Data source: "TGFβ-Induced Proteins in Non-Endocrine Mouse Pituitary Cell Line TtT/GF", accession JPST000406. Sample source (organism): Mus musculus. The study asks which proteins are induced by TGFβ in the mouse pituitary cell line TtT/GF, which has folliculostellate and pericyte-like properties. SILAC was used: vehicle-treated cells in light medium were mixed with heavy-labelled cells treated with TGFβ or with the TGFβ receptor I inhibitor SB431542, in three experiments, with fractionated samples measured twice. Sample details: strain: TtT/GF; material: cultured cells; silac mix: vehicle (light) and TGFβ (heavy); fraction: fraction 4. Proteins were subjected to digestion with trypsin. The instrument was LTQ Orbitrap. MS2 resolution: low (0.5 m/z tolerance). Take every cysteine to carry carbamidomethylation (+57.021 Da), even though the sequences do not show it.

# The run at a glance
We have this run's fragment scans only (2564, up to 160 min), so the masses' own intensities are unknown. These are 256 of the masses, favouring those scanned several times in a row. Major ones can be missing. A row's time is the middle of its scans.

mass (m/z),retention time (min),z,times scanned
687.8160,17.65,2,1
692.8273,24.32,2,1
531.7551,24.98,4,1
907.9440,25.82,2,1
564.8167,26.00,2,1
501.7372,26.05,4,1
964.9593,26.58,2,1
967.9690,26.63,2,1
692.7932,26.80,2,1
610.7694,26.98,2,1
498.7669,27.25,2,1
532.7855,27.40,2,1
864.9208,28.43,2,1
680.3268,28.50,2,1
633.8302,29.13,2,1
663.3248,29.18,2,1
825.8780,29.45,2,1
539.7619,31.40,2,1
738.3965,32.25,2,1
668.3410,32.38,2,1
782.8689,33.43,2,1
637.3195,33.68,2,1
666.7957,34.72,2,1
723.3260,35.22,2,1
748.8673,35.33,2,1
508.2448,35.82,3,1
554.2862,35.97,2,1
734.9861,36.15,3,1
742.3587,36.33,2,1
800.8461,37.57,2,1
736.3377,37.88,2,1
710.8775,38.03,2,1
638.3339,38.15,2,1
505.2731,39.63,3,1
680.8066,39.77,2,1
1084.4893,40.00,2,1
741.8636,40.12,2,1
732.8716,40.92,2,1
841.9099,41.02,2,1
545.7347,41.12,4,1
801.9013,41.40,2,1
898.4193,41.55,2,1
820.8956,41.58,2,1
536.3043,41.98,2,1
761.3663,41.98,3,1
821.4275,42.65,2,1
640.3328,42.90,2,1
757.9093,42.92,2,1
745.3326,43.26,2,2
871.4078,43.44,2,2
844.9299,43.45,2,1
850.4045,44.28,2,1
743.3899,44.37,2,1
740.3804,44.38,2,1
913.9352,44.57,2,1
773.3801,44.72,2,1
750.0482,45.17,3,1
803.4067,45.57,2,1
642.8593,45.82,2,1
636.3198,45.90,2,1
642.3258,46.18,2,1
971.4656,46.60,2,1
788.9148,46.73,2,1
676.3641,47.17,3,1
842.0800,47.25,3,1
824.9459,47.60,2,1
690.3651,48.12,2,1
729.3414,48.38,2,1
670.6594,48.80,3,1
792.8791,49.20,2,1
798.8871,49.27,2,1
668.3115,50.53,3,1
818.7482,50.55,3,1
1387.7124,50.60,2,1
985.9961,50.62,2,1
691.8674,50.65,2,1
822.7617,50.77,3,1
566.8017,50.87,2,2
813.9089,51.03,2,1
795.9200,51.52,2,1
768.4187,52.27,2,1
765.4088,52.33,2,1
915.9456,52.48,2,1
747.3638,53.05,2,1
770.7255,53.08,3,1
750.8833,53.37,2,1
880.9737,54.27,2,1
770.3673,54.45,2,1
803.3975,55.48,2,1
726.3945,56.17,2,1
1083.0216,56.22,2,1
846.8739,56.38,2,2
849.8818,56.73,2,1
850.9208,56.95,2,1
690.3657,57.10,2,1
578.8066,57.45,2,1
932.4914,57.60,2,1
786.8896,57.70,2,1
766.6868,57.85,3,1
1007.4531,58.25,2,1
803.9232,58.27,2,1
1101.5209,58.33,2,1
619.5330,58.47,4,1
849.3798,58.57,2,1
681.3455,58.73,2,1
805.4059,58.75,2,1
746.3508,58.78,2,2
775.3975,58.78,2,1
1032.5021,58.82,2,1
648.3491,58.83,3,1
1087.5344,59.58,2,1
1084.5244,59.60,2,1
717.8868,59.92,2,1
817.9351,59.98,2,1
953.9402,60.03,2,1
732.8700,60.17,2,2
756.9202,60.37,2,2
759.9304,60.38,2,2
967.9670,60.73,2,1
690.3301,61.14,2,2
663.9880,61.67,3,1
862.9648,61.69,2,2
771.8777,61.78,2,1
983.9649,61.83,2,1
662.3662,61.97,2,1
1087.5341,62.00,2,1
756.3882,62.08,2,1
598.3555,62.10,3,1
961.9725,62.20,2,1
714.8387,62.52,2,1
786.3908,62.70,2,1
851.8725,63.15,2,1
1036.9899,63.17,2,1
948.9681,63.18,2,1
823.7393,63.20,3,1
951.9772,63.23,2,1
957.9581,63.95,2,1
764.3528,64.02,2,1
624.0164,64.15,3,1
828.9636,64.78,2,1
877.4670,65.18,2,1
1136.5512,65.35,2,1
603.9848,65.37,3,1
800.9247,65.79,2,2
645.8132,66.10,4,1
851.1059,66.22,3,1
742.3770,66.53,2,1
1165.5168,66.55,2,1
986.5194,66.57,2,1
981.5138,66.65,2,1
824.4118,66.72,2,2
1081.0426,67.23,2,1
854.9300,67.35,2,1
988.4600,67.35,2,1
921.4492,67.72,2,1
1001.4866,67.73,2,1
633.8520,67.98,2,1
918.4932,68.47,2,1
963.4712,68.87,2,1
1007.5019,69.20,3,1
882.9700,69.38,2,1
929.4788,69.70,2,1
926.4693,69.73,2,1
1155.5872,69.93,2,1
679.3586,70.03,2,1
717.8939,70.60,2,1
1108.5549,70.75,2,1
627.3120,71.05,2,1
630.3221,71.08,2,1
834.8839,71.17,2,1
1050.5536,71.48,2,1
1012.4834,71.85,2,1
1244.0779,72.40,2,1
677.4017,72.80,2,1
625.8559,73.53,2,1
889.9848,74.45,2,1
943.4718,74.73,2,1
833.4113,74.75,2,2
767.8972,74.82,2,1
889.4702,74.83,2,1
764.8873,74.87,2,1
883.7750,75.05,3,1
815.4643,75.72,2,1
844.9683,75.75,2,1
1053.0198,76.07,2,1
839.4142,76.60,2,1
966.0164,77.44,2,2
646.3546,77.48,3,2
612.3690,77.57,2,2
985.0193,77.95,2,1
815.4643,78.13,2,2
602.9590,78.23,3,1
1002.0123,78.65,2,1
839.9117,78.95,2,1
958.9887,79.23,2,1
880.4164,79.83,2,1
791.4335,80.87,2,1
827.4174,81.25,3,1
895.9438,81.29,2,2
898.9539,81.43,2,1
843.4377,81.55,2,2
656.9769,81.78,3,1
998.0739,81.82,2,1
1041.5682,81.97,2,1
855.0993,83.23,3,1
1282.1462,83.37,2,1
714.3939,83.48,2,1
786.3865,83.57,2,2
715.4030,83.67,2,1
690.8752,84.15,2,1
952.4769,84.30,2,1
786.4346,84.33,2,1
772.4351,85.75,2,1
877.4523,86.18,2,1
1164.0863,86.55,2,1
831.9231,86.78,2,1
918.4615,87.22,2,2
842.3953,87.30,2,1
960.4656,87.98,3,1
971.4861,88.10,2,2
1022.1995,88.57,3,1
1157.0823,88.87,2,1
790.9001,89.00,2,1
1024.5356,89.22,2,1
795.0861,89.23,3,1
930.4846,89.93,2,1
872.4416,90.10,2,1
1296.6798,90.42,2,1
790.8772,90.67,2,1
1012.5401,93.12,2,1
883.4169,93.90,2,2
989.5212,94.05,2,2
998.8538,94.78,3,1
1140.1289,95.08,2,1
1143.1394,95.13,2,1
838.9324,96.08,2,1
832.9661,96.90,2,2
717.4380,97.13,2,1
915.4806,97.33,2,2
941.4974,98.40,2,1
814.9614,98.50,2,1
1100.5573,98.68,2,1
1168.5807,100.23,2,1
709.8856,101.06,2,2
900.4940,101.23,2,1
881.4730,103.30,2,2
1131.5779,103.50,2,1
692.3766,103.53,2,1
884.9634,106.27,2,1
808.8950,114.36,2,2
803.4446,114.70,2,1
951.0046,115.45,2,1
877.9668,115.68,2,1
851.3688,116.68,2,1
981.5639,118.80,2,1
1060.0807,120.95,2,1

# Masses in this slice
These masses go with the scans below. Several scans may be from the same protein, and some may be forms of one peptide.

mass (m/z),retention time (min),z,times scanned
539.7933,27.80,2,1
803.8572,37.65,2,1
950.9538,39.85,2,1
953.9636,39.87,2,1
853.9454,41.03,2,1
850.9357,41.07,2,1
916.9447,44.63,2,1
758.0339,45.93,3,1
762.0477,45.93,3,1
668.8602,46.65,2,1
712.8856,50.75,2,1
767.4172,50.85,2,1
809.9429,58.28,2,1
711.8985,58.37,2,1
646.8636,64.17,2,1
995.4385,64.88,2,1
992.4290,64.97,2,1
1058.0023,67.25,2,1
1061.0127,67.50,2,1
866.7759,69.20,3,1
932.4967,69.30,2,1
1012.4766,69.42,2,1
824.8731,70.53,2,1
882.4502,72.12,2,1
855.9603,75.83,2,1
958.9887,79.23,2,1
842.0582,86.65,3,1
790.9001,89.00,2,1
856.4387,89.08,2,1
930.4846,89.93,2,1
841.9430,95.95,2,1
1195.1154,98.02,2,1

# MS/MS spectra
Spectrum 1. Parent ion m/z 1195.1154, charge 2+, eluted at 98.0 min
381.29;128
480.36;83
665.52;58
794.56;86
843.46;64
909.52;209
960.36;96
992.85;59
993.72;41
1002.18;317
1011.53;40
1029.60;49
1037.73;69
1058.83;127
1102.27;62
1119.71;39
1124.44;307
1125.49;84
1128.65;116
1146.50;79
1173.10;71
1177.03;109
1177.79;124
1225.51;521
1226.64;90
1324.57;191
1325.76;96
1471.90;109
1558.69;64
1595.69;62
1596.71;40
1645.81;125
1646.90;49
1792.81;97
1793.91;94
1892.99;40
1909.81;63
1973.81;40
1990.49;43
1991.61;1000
Peptide: SVSLPIFSSFVTSQDENAVSLR(+6.02)
Confidence: firm, 99%
Fragment assignments: 1225.51 = y11, 1002.18 = y18++, 1124.44 = y10, 909.52 = y8, 1324.57 = y12, 381.29 = y3, 1058.83 = y19++, 1645.81 = y15, 1471.90 = y13, 1792.81 = y16, 1325.76 = y12 isotope, 1793.91 = y16 isotope, 1226.64 = y11 isotope, 794.56 = y7, 1125.49 = y10 isotope, 480.36 = y4, 1146.50 = b11-H2O, 1558.69 = y14, 1909.81 = b18, 1102.27 = y20++, 1595.69 = b15, 665.52 = y6, 1646.90 = y15 isotope, 1892.99 = b18-NH3, 1596.71 = b15 isotope

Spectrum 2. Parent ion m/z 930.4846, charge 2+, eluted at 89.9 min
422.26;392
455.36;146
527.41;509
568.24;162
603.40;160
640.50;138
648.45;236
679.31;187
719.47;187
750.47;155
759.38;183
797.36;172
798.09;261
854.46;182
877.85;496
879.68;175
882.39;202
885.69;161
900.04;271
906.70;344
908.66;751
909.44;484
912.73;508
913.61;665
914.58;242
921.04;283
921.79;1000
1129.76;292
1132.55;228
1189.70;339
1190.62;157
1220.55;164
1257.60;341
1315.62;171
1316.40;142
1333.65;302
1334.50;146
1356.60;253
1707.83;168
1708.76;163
Peptide: AALTFVQDENMINFIK(+6.02)
Confidence: good, 90%
Fragment assignments: 921.79 = precursor-H2O++, 527.41 = y4, 1257.60 = y10, 1333.65 = b12, 1129.76 = y9, 1356.60 = y11, 679.31 = y11++, 1315.62 = b12-H2O, 1707.83 = b15, 1220.55 = b11, 1708.76 = b15 isotope, 885.69 = y7, 603.40 = b6, 1334.50 = b12 isotope, 640.50 = y5

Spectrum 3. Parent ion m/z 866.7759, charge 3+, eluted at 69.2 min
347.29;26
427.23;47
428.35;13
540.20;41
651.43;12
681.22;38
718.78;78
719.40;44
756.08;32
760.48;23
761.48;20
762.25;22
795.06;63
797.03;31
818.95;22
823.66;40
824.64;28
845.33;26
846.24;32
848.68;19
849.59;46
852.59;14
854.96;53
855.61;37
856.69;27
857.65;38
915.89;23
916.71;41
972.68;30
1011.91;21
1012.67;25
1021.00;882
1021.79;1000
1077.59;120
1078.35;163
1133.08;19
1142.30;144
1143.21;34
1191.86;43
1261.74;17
Peptide: ESVELPLTHPEYYEEMGIK(+6.02)PPK(+6.02)
Confidence: good, 90%
Fragment assignments: 1021.00 = y17++, 1142.30 = y19++, 1077.59 = y18++, 427.23 = b4-H2O, 1191.86 = y20++, 540.20 = b5-H2O, 681.22 = y17+++, 797.03 = y13++, 972.68 = y16++, 347.29 = y3, 915.89 = y15++, 428.35 = b4-H2O isotope, 651.43 = y6

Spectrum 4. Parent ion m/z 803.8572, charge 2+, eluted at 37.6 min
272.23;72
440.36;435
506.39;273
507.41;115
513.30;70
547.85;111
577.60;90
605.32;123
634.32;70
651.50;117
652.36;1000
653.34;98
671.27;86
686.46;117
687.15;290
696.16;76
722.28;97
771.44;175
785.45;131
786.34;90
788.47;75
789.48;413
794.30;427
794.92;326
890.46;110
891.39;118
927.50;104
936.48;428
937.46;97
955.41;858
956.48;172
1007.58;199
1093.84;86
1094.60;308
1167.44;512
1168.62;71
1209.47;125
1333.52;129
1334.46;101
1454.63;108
Peptide: YAYDSAFHPDTGEK(+6.02)
Confidence: firm, 99%
Fragment assignments: 652.36 = y6, 955.41 = b8, 1167.44 = b10, 440.36 = y4, 936.48 = y8, 789.48 = y7, 794.92 = precursor-H2O++, 1094.60 = y10, 687.15 = y12++, 1007.58 = y9, 771.44 = y7-H2O, 956.48 = b8 isotope, 1209.47 = y11, 605.32 = y11++, 547.85 = y10++, 1454.63 = b13, 722.28 = y13++, 671.27 = b6, 1168.62 = b10 isotope, 513.30 = b4, 634.32 = y6-H2O

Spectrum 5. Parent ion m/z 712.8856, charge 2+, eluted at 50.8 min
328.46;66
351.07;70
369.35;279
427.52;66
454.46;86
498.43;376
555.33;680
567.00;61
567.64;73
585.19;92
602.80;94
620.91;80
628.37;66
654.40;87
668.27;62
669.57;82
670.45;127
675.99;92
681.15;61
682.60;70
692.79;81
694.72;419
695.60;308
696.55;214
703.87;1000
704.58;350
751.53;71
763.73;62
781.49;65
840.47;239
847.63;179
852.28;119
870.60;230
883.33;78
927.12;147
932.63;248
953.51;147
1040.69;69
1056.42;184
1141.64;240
Peptide: LAVTSLEGVGESTR(+6.02)
Confidence: firm, 99%
Fragment assignments: 703.87 = precursor-H2O++, 555.33 = y5, 498.43 = y4, 369.35 = y3, 1141.64 = y11, 840.47 = y8, 870.60 = b9, 1056.42 = b11, 953.51 = y9, 585.19 = b6, 654.40 = y6, 454.46 = b5-H2O, 620.91 = y12++, 567.64 = b6-H2O, 1040.69 = y10

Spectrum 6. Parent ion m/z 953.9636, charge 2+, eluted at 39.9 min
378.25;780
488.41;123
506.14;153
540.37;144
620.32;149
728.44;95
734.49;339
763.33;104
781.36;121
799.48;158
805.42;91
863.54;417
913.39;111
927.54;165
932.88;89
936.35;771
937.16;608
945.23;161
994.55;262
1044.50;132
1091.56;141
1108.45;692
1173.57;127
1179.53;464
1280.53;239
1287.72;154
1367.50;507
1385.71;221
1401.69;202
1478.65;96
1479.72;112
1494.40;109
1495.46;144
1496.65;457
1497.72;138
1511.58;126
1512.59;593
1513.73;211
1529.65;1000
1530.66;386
Peptide: SPLIESTANMENNQPQK(+6.02)
Confidence: firm, 99%
Fragment assignments: 1529.65 = b14, 378.25 = y3, 1108.45 = y9, 1512.59 = b14-NH3, 1367.50 = y12, 1179.53 = y10, 1496.65 = y13, 863.54 = y7, 1530.66 = b14 isotope, 734.49 = y6, 994.55 = y8, 1280.53 = y11, 1513.73 = b14-NH3 isotope, 1401.69 = b13, 945.23 = precursor-H2O++, 799.48 = b8, 1287.72 = b12, 506.14 = y4, 620.32 = y5, 540.37 = b5, 1091.56 = y9-NH3, 1497.72 = y13 isotope, 1044.50 = b10, 1173.57 = b11, 1511.58 = b14-H2O, 488.41 = y4-H2O, 781.36 = b8-H2O, 1479.72 = y13-NH3, 913.39 = b9, 1478.65 = y13-H2O, 728.44 = b7, 805.42 = y14++

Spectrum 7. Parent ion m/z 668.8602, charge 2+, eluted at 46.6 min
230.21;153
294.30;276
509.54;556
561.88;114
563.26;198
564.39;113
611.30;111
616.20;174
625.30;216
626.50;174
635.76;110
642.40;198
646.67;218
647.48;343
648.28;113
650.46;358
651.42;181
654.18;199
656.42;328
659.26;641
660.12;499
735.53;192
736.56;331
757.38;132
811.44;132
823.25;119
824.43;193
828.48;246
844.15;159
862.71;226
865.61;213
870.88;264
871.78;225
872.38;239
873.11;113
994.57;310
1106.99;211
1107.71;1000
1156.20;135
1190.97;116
Peptide: TQLEENISQLR(+6.02)
Confidence: firm, 99%
Fragment assignments: 1107.71 = y9, 509.54 = y4, 736.56 = y6, 994.57 = y8, 294.30 = y2, 828.48 = b7, 865.61 = y7, 230.21 = b2, 811.44 = b7-NH3

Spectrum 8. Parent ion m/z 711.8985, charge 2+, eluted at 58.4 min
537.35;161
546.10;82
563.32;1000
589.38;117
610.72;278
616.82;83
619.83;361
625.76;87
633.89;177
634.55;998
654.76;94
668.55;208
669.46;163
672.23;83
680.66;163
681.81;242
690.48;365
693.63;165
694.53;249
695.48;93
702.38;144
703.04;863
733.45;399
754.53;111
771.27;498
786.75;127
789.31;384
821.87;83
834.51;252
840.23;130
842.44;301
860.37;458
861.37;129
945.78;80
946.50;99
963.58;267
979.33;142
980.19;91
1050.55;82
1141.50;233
Peptide: ALFQETVAPAIEK(+6.02)
Confidence: firm, 99%
Fragment assignments: 563.32 = y5, 634.55 = y6, 703.04 = precursor-H2O++, 860.37 = b8, 733.45 = y7, 789.31 = b7, 690.48 = b6, 619.83 = y11++, 842.44 = b8-H2O, 963.58 = y9, 834.51 = y8, 1141.50 = b11, 861.37 = b8 isotope, 589.38 = b5, 946.50 = y9-NH3, 672.23 = b6-H2O

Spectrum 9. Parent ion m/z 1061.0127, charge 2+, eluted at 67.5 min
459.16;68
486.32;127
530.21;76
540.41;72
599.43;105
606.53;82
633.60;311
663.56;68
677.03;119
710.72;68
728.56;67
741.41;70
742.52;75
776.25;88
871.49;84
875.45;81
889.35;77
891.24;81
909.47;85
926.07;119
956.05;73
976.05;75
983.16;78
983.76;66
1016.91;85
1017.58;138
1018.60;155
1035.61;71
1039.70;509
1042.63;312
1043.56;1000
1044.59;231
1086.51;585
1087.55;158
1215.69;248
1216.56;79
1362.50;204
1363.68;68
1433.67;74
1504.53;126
Peptide: NSVTGGTAAFEPSLDYCVVK(+6.02)
Confidence: good, 90%
Fragment assignments: 1086.51 = y9, 1215.69 = y10, 1362.50 = y11, 1087.55 = y9 isotope, 1504.53 = y13, 599.43 = y10-H2O++ or b7-H2O, 1216.56 = y10 isotope, 889.35 = b10-NH3, 1433.67 = y12, 1035.61 = b11, 741.41 = b9-H2O, 459.16 = b5, 1363.68 = y11 isotope

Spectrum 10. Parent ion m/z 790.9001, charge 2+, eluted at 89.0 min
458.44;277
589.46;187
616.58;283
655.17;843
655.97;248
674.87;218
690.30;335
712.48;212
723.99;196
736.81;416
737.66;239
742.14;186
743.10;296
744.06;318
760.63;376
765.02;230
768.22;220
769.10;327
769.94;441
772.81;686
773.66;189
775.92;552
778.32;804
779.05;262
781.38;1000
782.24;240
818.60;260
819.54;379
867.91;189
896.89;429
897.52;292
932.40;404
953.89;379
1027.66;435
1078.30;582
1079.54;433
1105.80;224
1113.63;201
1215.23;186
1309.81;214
Peptide: LTSEAFIETMFASK(+6.02)
Confidence: good, 90%
Fragment assignments: 1079.54 = y9, 932.40 = y8, 819.54 = y7, 690.30 = y6, 458.44 = y4, 674.87 = y12-H2O++, 589.46 = y5

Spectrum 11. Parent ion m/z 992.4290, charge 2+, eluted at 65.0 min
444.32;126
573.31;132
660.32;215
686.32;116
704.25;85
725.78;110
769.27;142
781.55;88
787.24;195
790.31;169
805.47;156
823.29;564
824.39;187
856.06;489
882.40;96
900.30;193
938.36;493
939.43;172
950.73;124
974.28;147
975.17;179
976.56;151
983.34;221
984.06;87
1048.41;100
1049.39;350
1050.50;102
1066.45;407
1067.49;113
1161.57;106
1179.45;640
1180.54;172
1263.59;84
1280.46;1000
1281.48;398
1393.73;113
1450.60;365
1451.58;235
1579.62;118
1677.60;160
Peptide: SWMEGLTLQDYSEHCK
Confidence: firm, 99%
Fragment assignments: 1280.46 = y10, 1179.45 = y9, 823.29 = y6, 938.36 = y7, 856.06 = y14++, 1066.45 = y8, 1281.48 = y10 isotope, 1450.60 = y12, 1049.39 = y8-NH3, 1451.58 = y12 isotope, 983.34 = precursor-H2O++, 660.32 = y5, 787.24 = b7-H2O, 900.30 = b8-H2O, 824.39 = y6 isotope, 1180.54 = y9 isotope, 939.43 = y7 isotope, 790.31 = y13++, 1677.60 = b14, 805.47 = b7, 573.31 = y4, 444.32 = y3, 1579.62 = y13, 686.32 = b6-H2O, 1067.49 = y8 isotope, 1393.73 = y11, 725.78 = y12++, 1161.57 = b10, 1050.50 = y8-NH3 isotope, 1048.41 = y8-H2O, 781.55 = y13-H2O++, 704.25 = b6, 1263.59 = y10-NH3

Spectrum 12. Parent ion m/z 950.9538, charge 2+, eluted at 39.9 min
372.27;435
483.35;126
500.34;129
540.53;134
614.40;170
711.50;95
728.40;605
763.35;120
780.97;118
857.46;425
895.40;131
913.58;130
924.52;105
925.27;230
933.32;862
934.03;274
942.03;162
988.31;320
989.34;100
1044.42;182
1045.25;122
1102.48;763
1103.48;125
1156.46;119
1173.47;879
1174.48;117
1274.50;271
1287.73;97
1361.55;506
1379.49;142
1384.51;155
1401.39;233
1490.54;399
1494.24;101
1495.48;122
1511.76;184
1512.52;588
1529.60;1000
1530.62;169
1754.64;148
Compared with scan 6, this peptide measures about 6.02 Da lighter. The peaks in common include scan 6's b5, b9, b10, b12, b13 and b14. Moved by the same mass: that scan's y3 to 372.27, y4 to 500.34, y5 to 614.40, y7 to 857.46, y8 to 988.31.
Peptide: SPLIESTANMENNQPQK
Confidence: firm, 99%
Fragment assignments: 1529.60 = b14, 1173.47 = y10, 1102.48 = y9, 728.40 = y6 or b7, 1512.52 = b14-NH3, 1361.55 = y12, 372.27 = y3, 857.46 = y7, 1490.54 = y13, 988.31 = y8, 1274.50 = y11, 1401.39 = b13, 1511.76 = b14-H2O, 1044.42 = b10, 614.40 = y5, 1530.62 = b14 isotope, 942.03 = precursor-H2O++, 1384.51 = b13-NH3, 1754.64 = b16, 540.53 = b5, 895.40 = b9-H2O, 913.58 = b9, 500.34 = y4, 1103.48 = y9 isotope, 1045.25 = b10 isotope, 1156.46 = b11-NH3 or y10-NH3, 1174.48 = y10 isotope, 989.34 = y8 isotope, 1287.73 = b12

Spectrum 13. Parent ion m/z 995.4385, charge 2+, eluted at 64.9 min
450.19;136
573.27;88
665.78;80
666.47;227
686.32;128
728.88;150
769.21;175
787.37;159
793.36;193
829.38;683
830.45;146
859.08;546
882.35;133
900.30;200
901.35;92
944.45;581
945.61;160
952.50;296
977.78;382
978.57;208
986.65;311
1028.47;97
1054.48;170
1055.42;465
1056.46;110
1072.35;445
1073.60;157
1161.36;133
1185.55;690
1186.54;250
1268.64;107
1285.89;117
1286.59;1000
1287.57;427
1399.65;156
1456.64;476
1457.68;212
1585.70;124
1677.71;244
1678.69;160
Against scan 11, the neutral mass is about 6.02 Da heavier. Shared peaks include that scan's b14. Shifted by that mass: that scan's y3 to 450.19, y5 to 666.47, y6 to 829.38, y7 to 944.45, y8 to 1072.35.
Peptide: SWMEGLTLQDYSEHCK(+6.02)
Confidence: firm, 99%
Fragment assignments: 1286.59 = y10, 1185.55 = y9, 829.38 = y6, 944.45 = y7, 859.08 = y14++, 1456.64 = y12, 1055.42 = y8-NH3, 1072.35 = y8, 1287.57 = y10 isotope, 986.65 = precursor-H2O++, 1186.54 = y9 isotope, 1677.71 = b14, 666.47 = y5, 1457.68 = y12 isotope, 793.36 = y13++, 1054.48 = y8-H2O, 945.61 = y7 isotope, 1678.69 = b14 isotope, 787.37 = b7-H2O, 1399.65 = y11, 728.88 = y12++, 830.45 = y6 isotope, 450.19 = y3, 686.32 = b6-H2O, 1585.70 = y13, 1056.46 = y8-NH3 isotope, 1268.64 = y10-H2O, 1028.47 = b9-H2O, 573.27 = b5-H2O

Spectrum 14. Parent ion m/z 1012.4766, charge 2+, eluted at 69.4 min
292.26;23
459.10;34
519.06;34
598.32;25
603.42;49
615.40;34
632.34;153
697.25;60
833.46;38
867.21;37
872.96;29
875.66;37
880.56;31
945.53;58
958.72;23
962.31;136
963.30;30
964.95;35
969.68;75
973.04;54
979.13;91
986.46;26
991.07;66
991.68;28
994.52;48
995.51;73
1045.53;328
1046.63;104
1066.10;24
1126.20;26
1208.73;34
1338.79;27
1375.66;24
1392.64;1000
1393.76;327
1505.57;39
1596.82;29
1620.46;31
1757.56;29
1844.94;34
Peptide: YQLNLPSYPDTECVYR(+6.02)
Confidence: good, 90%
Fragment assignments: 1392.64 = y11, 1045.53 = y8, 1393.76 = y11 isotope, 632.34 = b5, 962.31 = b8-NH3, 1046.63 = y8 isotope, 979.13 = b8, 603.42 = y4, 1505.57 = y12, 833.46 = y6, 867.21 = y14++, 1208.73 = y9, 615.40 = b5-NH3, 963.30 = b8-NH3 isotope, 1375.66 = y11-NH3, 292.26 = b2

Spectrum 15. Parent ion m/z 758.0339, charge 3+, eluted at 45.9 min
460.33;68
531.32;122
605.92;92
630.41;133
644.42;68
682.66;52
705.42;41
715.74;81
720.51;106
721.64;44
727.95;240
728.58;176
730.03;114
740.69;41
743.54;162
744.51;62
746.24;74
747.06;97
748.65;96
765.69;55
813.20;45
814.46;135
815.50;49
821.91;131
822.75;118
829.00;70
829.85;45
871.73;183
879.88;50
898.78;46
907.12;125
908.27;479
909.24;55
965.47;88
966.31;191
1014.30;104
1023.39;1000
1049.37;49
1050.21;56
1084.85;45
Peptide: NIDDGTSDRPYSHALVAGIDR
Confidence: firm, 99%
Fragment assignments: 1023.39 = y19++, 908.27 = y17++, 727.95 = y13++, 871.73 = b16++, 743.54 = y7, 814.46 = y8, 630.41 = y6, 821.91 = b15++, 907.12 = b17++, 531.32 = y5, 730.03 = b13++, 605.92 = y17+++, 965.47 = y18++, 829.00 = y15++, 460.33 = y4, 744.51 = y7 isotope, 815.50 = y8 isotope

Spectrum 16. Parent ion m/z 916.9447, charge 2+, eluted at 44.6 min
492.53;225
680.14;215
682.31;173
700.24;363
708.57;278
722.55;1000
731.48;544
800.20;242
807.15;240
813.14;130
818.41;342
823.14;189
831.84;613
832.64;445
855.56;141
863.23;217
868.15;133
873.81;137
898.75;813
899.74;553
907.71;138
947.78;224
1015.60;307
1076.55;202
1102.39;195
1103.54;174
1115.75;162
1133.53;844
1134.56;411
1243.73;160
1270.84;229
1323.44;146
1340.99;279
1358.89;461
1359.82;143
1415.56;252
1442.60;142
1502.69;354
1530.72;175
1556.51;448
Peptide: GLCSGPGAGEESPAATLPR(+6.02)
Confidence: firm, 99%
Fragment assignments: 1133.53 = y11, 831.84 = y17++, 731.48 = y7, 1358.89 = y14, 1134.56 = y11 isotope, 700.24 = b8, 1502.69 = y16, 818.41 = y8, 1015.60 = b11, 708.57 = y15++, 1415.56 = y15, 492.53 = y4, 680.14 = y14++, 1076.55 = y10, 1102.39 = b12, 823.14 = y17-H2O++, 682.31 = b8-H2O, 1243.73 = y13-H2O, 1323.44 = b15-H2O, 1359.82 = y14 isotope, 1442.60 = b16, 907.71 = precursor-H2O++

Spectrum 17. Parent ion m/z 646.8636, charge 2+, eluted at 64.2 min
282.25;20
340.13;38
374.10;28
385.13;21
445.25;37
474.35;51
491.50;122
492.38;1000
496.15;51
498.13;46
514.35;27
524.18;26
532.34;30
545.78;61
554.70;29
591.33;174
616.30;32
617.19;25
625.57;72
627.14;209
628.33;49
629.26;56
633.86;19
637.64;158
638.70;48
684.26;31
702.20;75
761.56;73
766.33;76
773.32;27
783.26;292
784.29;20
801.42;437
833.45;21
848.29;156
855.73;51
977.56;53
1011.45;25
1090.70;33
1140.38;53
Peptide: AMLESIGVPLEK(+6.02)
Confidence: firm, 99%
Fragment assignments: 492.38 = y4, 801.42 = b8, 783.26 = b8-H2O, 627.14 = b6-H2O, 591.33 = y5, 637.64 = precursor-H2O++, 848.29 = y8, 702.20 = b7, 761.56 = y7, 545.78 = y10++, 977.56 = y9, 474.35 = y4-H2O, 628.33 = b6-H2O isotope, 445.25 = b4, 1090.70 = y10, 684.26 = b7-H2O, 532.34 = b5, 514.35 = b5-H2O, 1011.45 = b10, 282.25 = y2, 784.29 = b8-H2O isotope

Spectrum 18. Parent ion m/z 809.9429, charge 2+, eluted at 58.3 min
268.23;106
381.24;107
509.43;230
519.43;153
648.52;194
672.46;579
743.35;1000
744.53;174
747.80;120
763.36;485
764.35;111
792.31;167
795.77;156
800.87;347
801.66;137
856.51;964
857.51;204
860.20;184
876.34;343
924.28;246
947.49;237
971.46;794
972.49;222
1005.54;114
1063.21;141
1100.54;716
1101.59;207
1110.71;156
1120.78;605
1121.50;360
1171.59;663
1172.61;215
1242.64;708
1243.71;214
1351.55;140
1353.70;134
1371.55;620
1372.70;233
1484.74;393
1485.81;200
Peptide: K(+6.02)LEAAEDIAYQLSR(+6.02)
Confidence: firm, 99%
Fragment assignments: 743.35 = y6, 856.51 = y7, 971.46 = y8, 1100.54 = y9, 1242.64 = y11, 1171.59 = y10, 1371.55 = y12, 672.46 = y5, 763.36 = b7, 1484.74 = y13, 800.87 = precursor-H2O++, 876.34 = b8, 947.49 = b9, 1372.70 = y12 isotope, 509.43 = y4, 972.49 = y8 isotope, 1172.61 = y10 isotope, 1243.71 = y11 isotope, 1101.59 = y9 isotope, 857.51 = y7 isotope, 1485.81 = y13 isotope, 648.52 = b6, 744.53 = y6 isotope, 519.43 = b5, 1351.55 = b12, 1353.70 = y12-H2O, 764.35 = b7 isotope, 381.24 = y3, 268.23 = y2

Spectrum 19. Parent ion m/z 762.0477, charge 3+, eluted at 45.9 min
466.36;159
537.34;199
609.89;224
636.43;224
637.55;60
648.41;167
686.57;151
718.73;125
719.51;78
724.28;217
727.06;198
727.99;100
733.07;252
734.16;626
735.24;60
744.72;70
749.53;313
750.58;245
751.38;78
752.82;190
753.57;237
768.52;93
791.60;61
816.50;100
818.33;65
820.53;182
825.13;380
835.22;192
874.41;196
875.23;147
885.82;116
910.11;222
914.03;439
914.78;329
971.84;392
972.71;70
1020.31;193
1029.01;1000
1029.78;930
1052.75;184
Relative to scan 15, this peptide measures about 12.04 Da heavier. Shifted by that mass, divided by the ion's charge: scan 15's y13++ to 734.16, y15++ to 835.22, y17++ to 914.03, y17+++ to 609.89, y18++ to 971.84.
Peptide: NIDDGTSDR(+6.02)PYSHALVAGIDR(+6.02)
Confidence: firm, 99%
Fragment assignments: 1029.01 = y19++, 734.16 = y13++, 914.03 = y17++, 971.84 = y18++, 825.13 = b15++, 749.53 = y7, 733.07 = b13++, 636.43 = y6, 609.89 = y17+++, 910.11 = b17++, 537.34 = y5, 874.41 = b16++, 835.22 = y15++, 1052.75 = b20++, 820.53 = y8, 466.36 = y4, 686.57 = y19+++, 885.82 = y16++, 768.52 = b14++, 818.33 = b8, 791.60 = y14++, 637.55 = y6 isotope

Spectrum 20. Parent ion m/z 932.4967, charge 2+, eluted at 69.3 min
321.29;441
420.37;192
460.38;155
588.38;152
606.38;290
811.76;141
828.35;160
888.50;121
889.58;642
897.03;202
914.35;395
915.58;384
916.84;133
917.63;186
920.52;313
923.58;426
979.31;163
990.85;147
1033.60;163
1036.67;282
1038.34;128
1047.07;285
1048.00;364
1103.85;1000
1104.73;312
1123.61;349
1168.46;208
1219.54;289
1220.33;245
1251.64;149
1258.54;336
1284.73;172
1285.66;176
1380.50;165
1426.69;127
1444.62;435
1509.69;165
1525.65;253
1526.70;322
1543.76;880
Peptide: QIIEEQSGPYIWVPAK(+6.02)
Confidence: firm, 99%
Fragment assignments: 1543.76 = b13, 321.29 = y3, 1444.62 = b12, 923.58 = precursor-H2O++, 1123.61 = y10, 1258.54 = b11, 1526.70 = b13-NH3, 606.38 = y5, 1036.67 = y9, 1525.65 = b13-H2O, 420.37 = y4, 1509.69 = y13, 1380.50 = y12, 979.31 = y8, 828.35 = b7, 588.38 = y5-H2O, 1251.64 = y11, 1426.69 = b12-H2O

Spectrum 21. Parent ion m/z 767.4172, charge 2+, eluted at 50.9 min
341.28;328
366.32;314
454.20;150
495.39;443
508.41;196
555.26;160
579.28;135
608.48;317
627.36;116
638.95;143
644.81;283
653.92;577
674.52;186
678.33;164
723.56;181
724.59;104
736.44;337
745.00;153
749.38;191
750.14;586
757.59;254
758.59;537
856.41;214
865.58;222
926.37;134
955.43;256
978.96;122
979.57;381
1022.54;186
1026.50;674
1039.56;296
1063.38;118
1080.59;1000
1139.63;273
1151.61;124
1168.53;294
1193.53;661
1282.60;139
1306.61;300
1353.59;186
Peptide: NILLTNEQLENAR(+6.02)
Confidence: firm, 99%
Fragment assignments: 1080.59 = y9, 1193.53 = y10, 653.92 = y11++, 758.59 = precursor-H2O++, 495.39 = y4, 979.57 = y8, 736.44 = y6, 341.28 = b3, 608.48 = y5, 366.32 = y3, 1306.61 = y11, 1039.56 = b9, 1168.53 = b10, 865.58 = y7, 1353.59 = b12, 1022.54 = b9-NH3, 555.26 = b5, 454.20 = b4, 1282.60 = b11, 926.37 = b8, 1151.61 = b10-NH3

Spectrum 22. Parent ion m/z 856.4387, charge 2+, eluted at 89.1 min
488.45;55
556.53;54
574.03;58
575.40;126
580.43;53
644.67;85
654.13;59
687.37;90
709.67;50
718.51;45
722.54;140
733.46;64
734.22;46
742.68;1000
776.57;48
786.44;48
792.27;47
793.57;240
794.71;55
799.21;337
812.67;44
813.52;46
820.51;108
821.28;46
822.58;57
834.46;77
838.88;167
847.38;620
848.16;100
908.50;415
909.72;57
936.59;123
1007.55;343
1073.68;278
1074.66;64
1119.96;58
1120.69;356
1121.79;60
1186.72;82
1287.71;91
Peptide: EFESVLVDAFSHVAR(+6.02)
Confidence: firm, 99%
Fragment assignments: 847.38 = precursor-H2O++, 908.50 = y8, 1120.69 = y10, 1007.55 = y9, 793.57 = y7, 722.54 = y6, 575.40 = y5, 687.37 = b6-H2O, 1121.79 = y10 isotope, 654.13 = y12++, 488.45 = y4, 794.71 = y7 isotope, 786.44 = b7-H2O, 718.51 = y13++

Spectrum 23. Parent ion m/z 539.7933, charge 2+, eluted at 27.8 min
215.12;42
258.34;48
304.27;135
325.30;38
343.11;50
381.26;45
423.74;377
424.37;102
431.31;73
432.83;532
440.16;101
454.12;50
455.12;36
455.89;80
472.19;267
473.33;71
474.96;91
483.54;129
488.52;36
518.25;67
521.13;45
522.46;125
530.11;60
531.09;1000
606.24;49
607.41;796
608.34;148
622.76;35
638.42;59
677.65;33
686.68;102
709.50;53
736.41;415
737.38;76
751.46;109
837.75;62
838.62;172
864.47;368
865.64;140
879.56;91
Peptide: LTQEPESIR(+6.02)
Confidence: firm, 99%
Fragment assignments: 531.09 = precursor-H2O++, 607.41 = y5, 432.83 = y7++, 736.41 = y6, 423.74 = y7-H2O++, 864.47 = y7, 472.19 = b4, 608.34 = y5 isotope, 865.64 = y7 isotope, 304.27 = y5++, 483.54 = y8++, 737.38 = y6 isotope, 473.33 = b4 isotope, 454.12 = b4-H2O, 343.11 = b3, 381.26 = y3, 215.12 = b2, 325.30 = b3-H2O

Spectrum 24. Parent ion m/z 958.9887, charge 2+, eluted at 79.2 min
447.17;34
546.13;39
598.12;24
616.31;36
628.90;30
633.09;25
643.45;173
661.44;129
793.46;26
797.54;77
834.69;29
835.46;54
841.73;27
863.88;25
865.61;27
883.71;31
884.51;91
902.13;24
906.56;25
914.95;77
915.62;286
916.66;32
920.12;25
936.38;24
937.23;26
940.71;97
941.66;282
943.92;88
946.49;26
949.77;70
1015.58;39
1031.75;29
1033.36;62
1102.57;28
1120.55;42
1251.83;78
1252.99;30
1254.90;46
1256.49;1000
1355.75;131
Peptide: FLATEVPQFSPSLMSEK(+6.02)
Confidence: good, 90%
Fragment assignments: 1256.49 = y11, 643.45 = b6-H2O, 1355.75 = y12, 661.44 = b6, 884.51 = y8, 797.54 = y7, 1120.55 = b10, 1015.58 = b9-H2O, 628.90 = y11++, 1031.75 = y9, 1102.57 = b10-H2O, 793.46 = y14++

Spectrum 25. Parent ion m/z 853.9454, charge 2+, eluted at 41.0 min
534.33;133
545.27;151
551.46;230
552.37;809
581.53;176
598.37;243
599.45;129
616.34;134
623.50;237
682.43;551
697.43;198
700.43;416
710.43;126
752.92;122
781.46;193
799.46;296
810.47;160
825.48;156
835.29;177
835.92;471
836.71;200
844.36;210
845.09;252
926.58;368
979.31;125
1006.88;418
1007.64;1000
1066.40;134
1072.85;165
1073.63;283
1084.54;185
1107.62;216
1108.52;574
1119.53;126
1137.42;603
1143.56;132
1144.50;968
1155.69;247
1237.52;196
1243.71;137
Peptide: ALLATETPEASAPGTSGK(+6.02)
Confidence: good, 90%
Fragment assignments: 1007.64 = y11, 552.37 = y6, 1108.52 = y12, 682.43 = b7-H2O, 700.43 = b7, 926.58 = b9, 845.09 = precursor-H2O++, 1155.69 = b12, 623.50 = y7, 1237.52 = y13, 781.46 = y9, 1084.54 = b11, 581.53 = b6-H2O, 534.33 = y6-H2O, 710.43 = y8

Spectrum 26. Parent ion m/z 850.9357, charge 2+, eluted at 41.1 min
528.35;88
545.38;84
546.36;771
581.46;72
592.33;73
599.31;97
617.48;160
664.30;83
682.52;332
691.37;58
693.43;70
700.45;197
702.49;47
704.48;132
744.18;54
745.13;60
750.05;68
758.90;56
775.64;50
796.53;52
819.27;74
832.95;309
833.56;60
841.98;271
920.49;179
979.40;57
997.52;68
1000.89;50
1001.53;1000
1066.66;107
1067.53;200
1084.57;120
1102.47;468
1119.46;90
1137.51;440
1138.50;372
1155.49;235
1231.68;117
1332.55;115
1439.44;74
Relative to scan 25, this peptide measures about 6.02 Da lighter. Recurring here: that scan's b7, b11 and b12. Moved by the same mass: scan 25's y6 to 546.36, y7 to 617.48, y8 to 704.48, y9 to 775.64, y11 to 1001.53.
Peptide: ALLATETPEASAPGTSGK
Confidence: firm, 99%
Fragment assignments: 1001.53 = y11, 546.36 = y6, 1102.47 = y12, 1137.51 = b12-H2O, 1138.50 = b12-H2O isotope, 682.52 = b7-H2O, 841.98 = precursor-H2O++, 1155.49 = b12, 700.45 = b7, 617.48 = y7, 704.48 = y8, 1084.57 = b11, 1231.68 = y13, 1332.55 = y14, 1066.66 = b11-H2O, 599.31 = b6, 528.35 = y6-H2O, 581.46 = b6-H2O, 693.43 = y15-H2O++, 997.52 = b10, 750.05 = y16-H2O++, 979.40 = b10-H2O, 758.90 = y16++, 775.64 = y9, 702.49 = y15++

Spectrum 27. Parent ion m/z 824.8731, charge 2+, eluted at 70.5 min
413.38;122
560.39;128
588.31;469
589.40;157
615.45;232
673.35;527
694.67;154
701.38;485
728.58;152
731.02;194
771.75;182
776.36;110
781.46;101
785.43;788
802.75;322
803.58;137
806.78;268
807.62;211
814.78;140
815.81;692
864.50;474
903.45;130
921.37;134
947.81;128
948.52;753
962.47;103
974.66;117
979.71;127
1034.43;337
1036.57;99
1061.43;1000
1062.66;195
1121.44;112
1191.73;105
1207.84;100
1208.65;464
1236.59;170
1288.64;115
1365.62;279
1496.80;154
Peptide: GMDHFLYGLSDEMK(+6.02)
Confidence: firm, 99%
Fragment assignments: 1061.43 = y9, 785.43 = y7, 948.52 = y8, 815.81 = precursor-H2O++, 673.35 = y11++ or a6, 701.38 = b6, 864.50 = b7, 588.31 = b5, 1208.65 = y10, 1034.43 = b9, 1365.62 = b12, 615.45 = y5, 731.02 = y12++, 1236.59 = b11, 589.40 = b5 isotope, 1496.80 = b13, 728.58 = y6, 921.37 = b8, 903.45 = b8-H2O, 560.39 = a5, 413.38 = y3, 1121.44 = b10, 1191.73 = y10-NH3

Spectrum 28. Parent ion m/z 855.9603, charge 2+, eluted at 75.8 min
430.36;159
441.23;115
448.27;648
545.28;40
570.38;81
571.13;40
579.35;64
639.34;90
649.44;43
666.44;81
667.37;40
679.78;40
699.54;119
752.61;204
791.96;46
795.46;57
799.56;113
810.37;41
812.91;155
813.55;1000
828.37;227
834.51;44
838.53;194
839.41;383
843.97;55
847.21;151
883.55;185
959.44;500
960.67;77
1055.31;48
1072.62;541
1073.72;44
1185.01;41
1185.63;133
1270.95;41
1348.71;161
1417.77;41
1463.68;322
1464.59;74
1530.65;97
Peptide: IK(+6.02)DYLLMEEEFIR(+6.02)
Confidence: firm, 99%
Fragment assignments: 1072.62 = y8, 959.44 = y7, 1463.68 = y11, 828.37 = y6, 752.61 = b6, 883.55 = b7, 1348.71 = y10, 847.21 = precursor-H2O++, 1185.63 = y9, 699.54 = y5, 441.23 = y3, 799.56 = y12++, 1530.65 = b12, 639.34 = b5, 570.38 = y4, 1464.59 = y11 isotope, 1073.72 = y8 isotope, 810.37 = y6-H2O, 1417.77 = b11

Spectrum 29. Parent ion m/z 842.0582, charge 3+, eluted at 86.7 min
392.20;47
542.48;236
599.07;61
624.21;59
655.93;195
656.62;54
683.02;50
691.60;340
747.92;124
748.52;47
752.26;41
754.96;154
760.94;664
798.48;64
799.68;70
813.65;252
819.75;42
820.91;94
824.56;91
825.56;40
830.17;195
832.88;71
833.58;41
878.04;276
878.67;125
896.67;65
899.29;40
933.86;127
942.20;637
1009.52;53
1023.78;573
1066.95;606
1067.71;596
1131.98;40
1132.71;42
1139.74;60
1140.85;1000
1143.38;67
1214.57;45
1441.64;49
Peptide: DEFSYQEMIANLPLCSHPNPR(+6.02)
Confidence: firm, 99%
Fragment assignments: 1140.85 = y19++, 760.94 = y19+++ or b13-H2O++, 942.20 = y16++, 1066.95 = b18++ or y18++, 1023.78 = y17++, 691.60 = y12++, 878.04 = y15++, 813.65 = y14++, 542.48 = y9++, 655.93 = y11++ or b11-H2O++, 754.96 = y19-H2O+++, 747.92 = y13++, 1143.38 = b9, 624.21 = b5-H2O, 1009.52 = b17-H2O++, 1441.64 = b12, 1214.57 = b10, 752.26 = b6-H2O, 899.29 = b7

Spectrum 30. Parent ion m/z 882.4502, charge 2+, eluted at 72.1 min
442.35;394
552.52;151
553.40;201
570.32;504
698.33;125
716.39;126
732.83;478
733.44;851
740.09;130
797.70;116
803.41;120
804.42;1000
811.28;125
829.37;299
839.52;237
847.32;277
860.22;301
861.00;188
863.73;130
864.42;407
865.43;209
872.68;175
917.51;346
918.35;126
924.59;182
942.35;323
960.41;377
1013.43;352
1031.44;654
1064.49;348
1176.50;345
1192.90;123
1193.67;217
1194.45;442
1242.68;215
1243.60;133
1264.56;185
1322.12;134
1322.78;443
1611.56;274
Peptide: LALTTAEFLAYQCEK(+6.02)
Confidence: firm, 99%
Fragment assignments: 804.42 = y6, 733.44 = y5, 1031.44 = b10, 570.32 = y4, 1322.78 = b12, 1194.45 = b11, 442.35 = y3, 960.41 = b9, 1064.49 = y8, 917.51 = y7, 829.37 = b8-H2O, 847.32 = b8, 1193.67 = y9, 553.40 = b6-H2O, 1264.56 = y10, 716.39 = y5-NH3, 918.35 = y7 isotope

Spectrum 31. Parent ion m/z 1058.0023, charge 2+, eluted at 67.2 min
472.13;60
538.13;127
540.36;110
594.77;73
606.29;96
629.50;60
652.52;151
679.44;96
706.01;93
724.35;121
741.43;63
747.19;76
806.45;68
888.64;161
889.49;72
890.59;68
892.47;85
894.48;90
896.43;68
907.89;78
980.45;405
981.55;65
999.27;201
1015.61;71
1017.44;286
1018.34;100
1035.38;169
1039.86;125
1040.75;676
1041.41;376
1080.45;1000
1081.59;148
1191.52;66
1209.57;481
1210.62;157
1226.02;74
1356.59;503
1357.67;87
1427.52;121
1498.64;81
Against scan 9, this peptide measures about 6.02 Da lighter. Recurring here: scan 9's b11. Shifted by that mass: scan 9's y9 to 1080.45, y10 to 1209.57, y11 to 1356.59, y12 to 1427.52, y13 to 1498.64.
Peptide: NSVTGGTAAFEPSLDYCVVK
Confidence: good, 90%
Fragment assignments: 1080.45 = y9, 1356.59 = y11, 1209.57 = y10, 1017.44 = b11-H2O, 1035.38 = b11, 1210.62 = y10 isotope, 1081.59 = y9 isotope, 1427.52 = y12, 1357.67 = y11 isotope, 1498.64 = y13, 907.89 = y17++, 896.43 = y7

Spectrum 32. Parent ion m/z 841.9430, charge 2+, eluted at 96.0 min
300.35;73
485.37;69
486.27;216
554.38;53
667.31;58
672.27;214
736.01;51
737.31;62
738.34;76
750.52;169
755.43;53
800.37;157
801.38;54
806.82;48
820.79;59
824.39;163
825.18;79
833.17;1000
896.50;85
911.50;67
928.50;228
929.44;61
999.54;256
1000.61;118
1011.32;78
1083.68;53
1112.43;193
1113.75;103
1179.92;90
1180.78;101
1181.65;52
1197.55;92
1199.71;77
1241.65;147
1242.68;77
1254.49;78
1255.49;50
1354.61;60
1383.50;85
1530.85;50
Peptide: QSILELAQQWGEFK(+6.02)
Confidence: firm, 99%
Fragment assignments: 833.17 = precursor-H2O++, 999.54 = y8, 928.50 = y7, 486.27 = y4, 672.27 = y5, 1112.43 = y9, 800.37 = y6, 1241.65 = y10, 1000.61 = y8 isotope, 1197.55 = b10, 1383.50 = b12, 1011.32 = b9, 1254.49 = b11, 1242.68 = y10 isotope, 738.34 = b7-NH3, 300.35 = y2, 911.50 = y7-NH3, 737.31 = b7-H2O, 929.44 = y7 isotope, 1354.61 = y11, 667.31 = b6-NH3, 801.38 = y6 isotope, 755.43 = b7, 554.38 = b5-NH3, 1530.85 = b13, 1255.49 = b11 isotope

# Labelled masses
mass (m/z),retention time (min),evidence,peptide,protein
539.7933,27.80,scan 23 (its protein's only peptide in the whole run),LTQEPESIR(+6.02),Cltb (rests on one peptide)
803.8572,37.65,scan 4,YAYDSAFHPDTGEK(+6.02),Sfxn1
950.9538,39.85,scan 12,SPLIESTANMENNQPQK,Ppp1r12a
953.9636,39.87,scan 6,SPLIESTANMENNQPQK(+6.02),Ppp1r12a
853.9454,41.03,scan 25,ALLATETPEASAPGTSGK(+6.02),Rsl1d1
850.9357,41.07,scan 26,ALLATETPEASAPGTSGK,Rsl1d1
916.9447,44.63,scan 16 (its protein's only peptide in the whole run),GLCSGPGAGEESPAATLPR(+6.02),Pgrmc2 (rests on one peptide)
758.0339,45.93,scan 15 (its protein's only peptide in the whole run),NIDDGTSDRPYSHALVAGIDR,Rpl27 (rests on one peptide)
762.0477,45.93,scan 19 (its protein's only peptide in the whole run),NIDDGTSDR(+6.02)PYSHALVAGIDR(+6.02),Rpl27 (rests on one peptide)
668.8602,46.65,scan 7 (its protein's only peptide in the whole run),TQLEENISQLR(+6.02),Apoo (rests on one peptide)
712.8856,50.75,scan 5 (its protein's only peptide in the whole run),LAVTSLEGVGESTR(+6.02),Fdxr (rests on one peptide)
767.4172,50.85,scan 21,NILLTNEQLENAR(+6.02),Sfxn1
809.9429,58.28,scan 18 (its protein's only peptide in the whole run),K(+6.02)LEAAEDIAYQLSR(+6.02),Phb1 (rests on one peptide)
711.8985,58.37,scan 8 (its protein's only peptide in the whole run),ALFQETVAPAIEK(+6.02),Mrpl41 (rests on one peptide)
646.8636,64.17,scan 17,AMLESIGVPLEK(+6.02),Yars1
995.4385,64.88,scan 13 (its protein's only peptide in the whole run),SWMEGLTLQDYSEHCK(+6.02),Psmd14 (rests on one peptide)
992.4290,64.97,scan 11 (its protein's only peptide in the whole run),SWMEGLTLQDYSEHCK,Psmd14 (rests on one peptide)
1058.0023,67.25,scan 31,NSVTGGTAAFEPSLDYCVVK,Cad
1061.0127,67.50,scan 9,NSVTGGTAAFEPSLDYCVVK(+6.02),Cad
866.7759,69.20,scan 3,ESVELPLTHPEYYEEMGIK(+6.02)PPK(+6.02),Psmc1
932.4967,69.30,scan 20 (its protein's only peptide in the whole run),QIIEEQSGPYIWVPAK(+6.02),Dlg1 (rests on one peptide)
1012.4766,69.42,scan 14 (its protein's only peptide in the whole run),YQLNLPSYPDTECVYR(+6.02),Naxe (rests on one peptide)
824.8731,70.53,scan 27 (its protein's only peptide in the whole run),GMDHFLYGLSDEMK(+6.02),Pitrm1 (rests on one peptide)
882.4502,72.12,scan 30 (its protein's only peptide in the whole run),LALTTAEFLAYQCEK(+6.02),Atp6v1b1 (or a close relative) (rests on one peptide)
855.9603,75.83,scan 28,IK(+6.02)DYLLMEEEFIR(+6.02),Psmc1
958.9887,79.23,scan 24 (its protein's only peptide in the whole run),FLATEVPQFSPSLMSEK(+6.02),Cnnm4 (rests on one peptide)
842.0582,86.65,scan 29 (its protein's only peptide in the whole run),DEFSYQEMIANLPLCSHPNPR(+6.02),Srm (rests on one peptide)
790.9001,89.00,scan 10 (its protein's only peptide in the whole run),LTSEAFIETMFASK(+6.02),Xpnpep3 (rests on one peptide)
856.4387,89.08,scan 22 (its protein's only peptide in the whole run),EFESVLVDAFSHVAR(+6.02),Rprd1b (rests on one peptide)
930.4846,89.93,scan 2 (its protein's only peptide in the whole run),AALTFVQDENMINFIK(+6.02),Ttc39b (rests on one peptide)
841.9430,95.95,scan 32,QSILELAQQWGEFK(+6.02),Bcat1
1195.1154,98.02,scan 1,SVSLPIFSSFVTSQDENAVSLR(+6.02),Rsl1d1

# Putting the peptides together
- Scans 1, 25 and 26: 2 peptides of Ribosomal L1 domain-containing protein 1 (Rsl1d1, Q8BVY0). These scans cover residues 257-278 and 393-410 of its 452 residues.
- Scans 3 and 28: 2 peptides of 26S proteasome regulatory subunit 4 (Psmc1, P62192). These scans cover residues 68-80 and 199-220 of its 440 residues.
- Scans 4 and 21: 2 peptides of Sideroflexin-1 (Sfxn1, Q99JR1). These scans cover residues 36-48 and 73-86 of its 322 residues.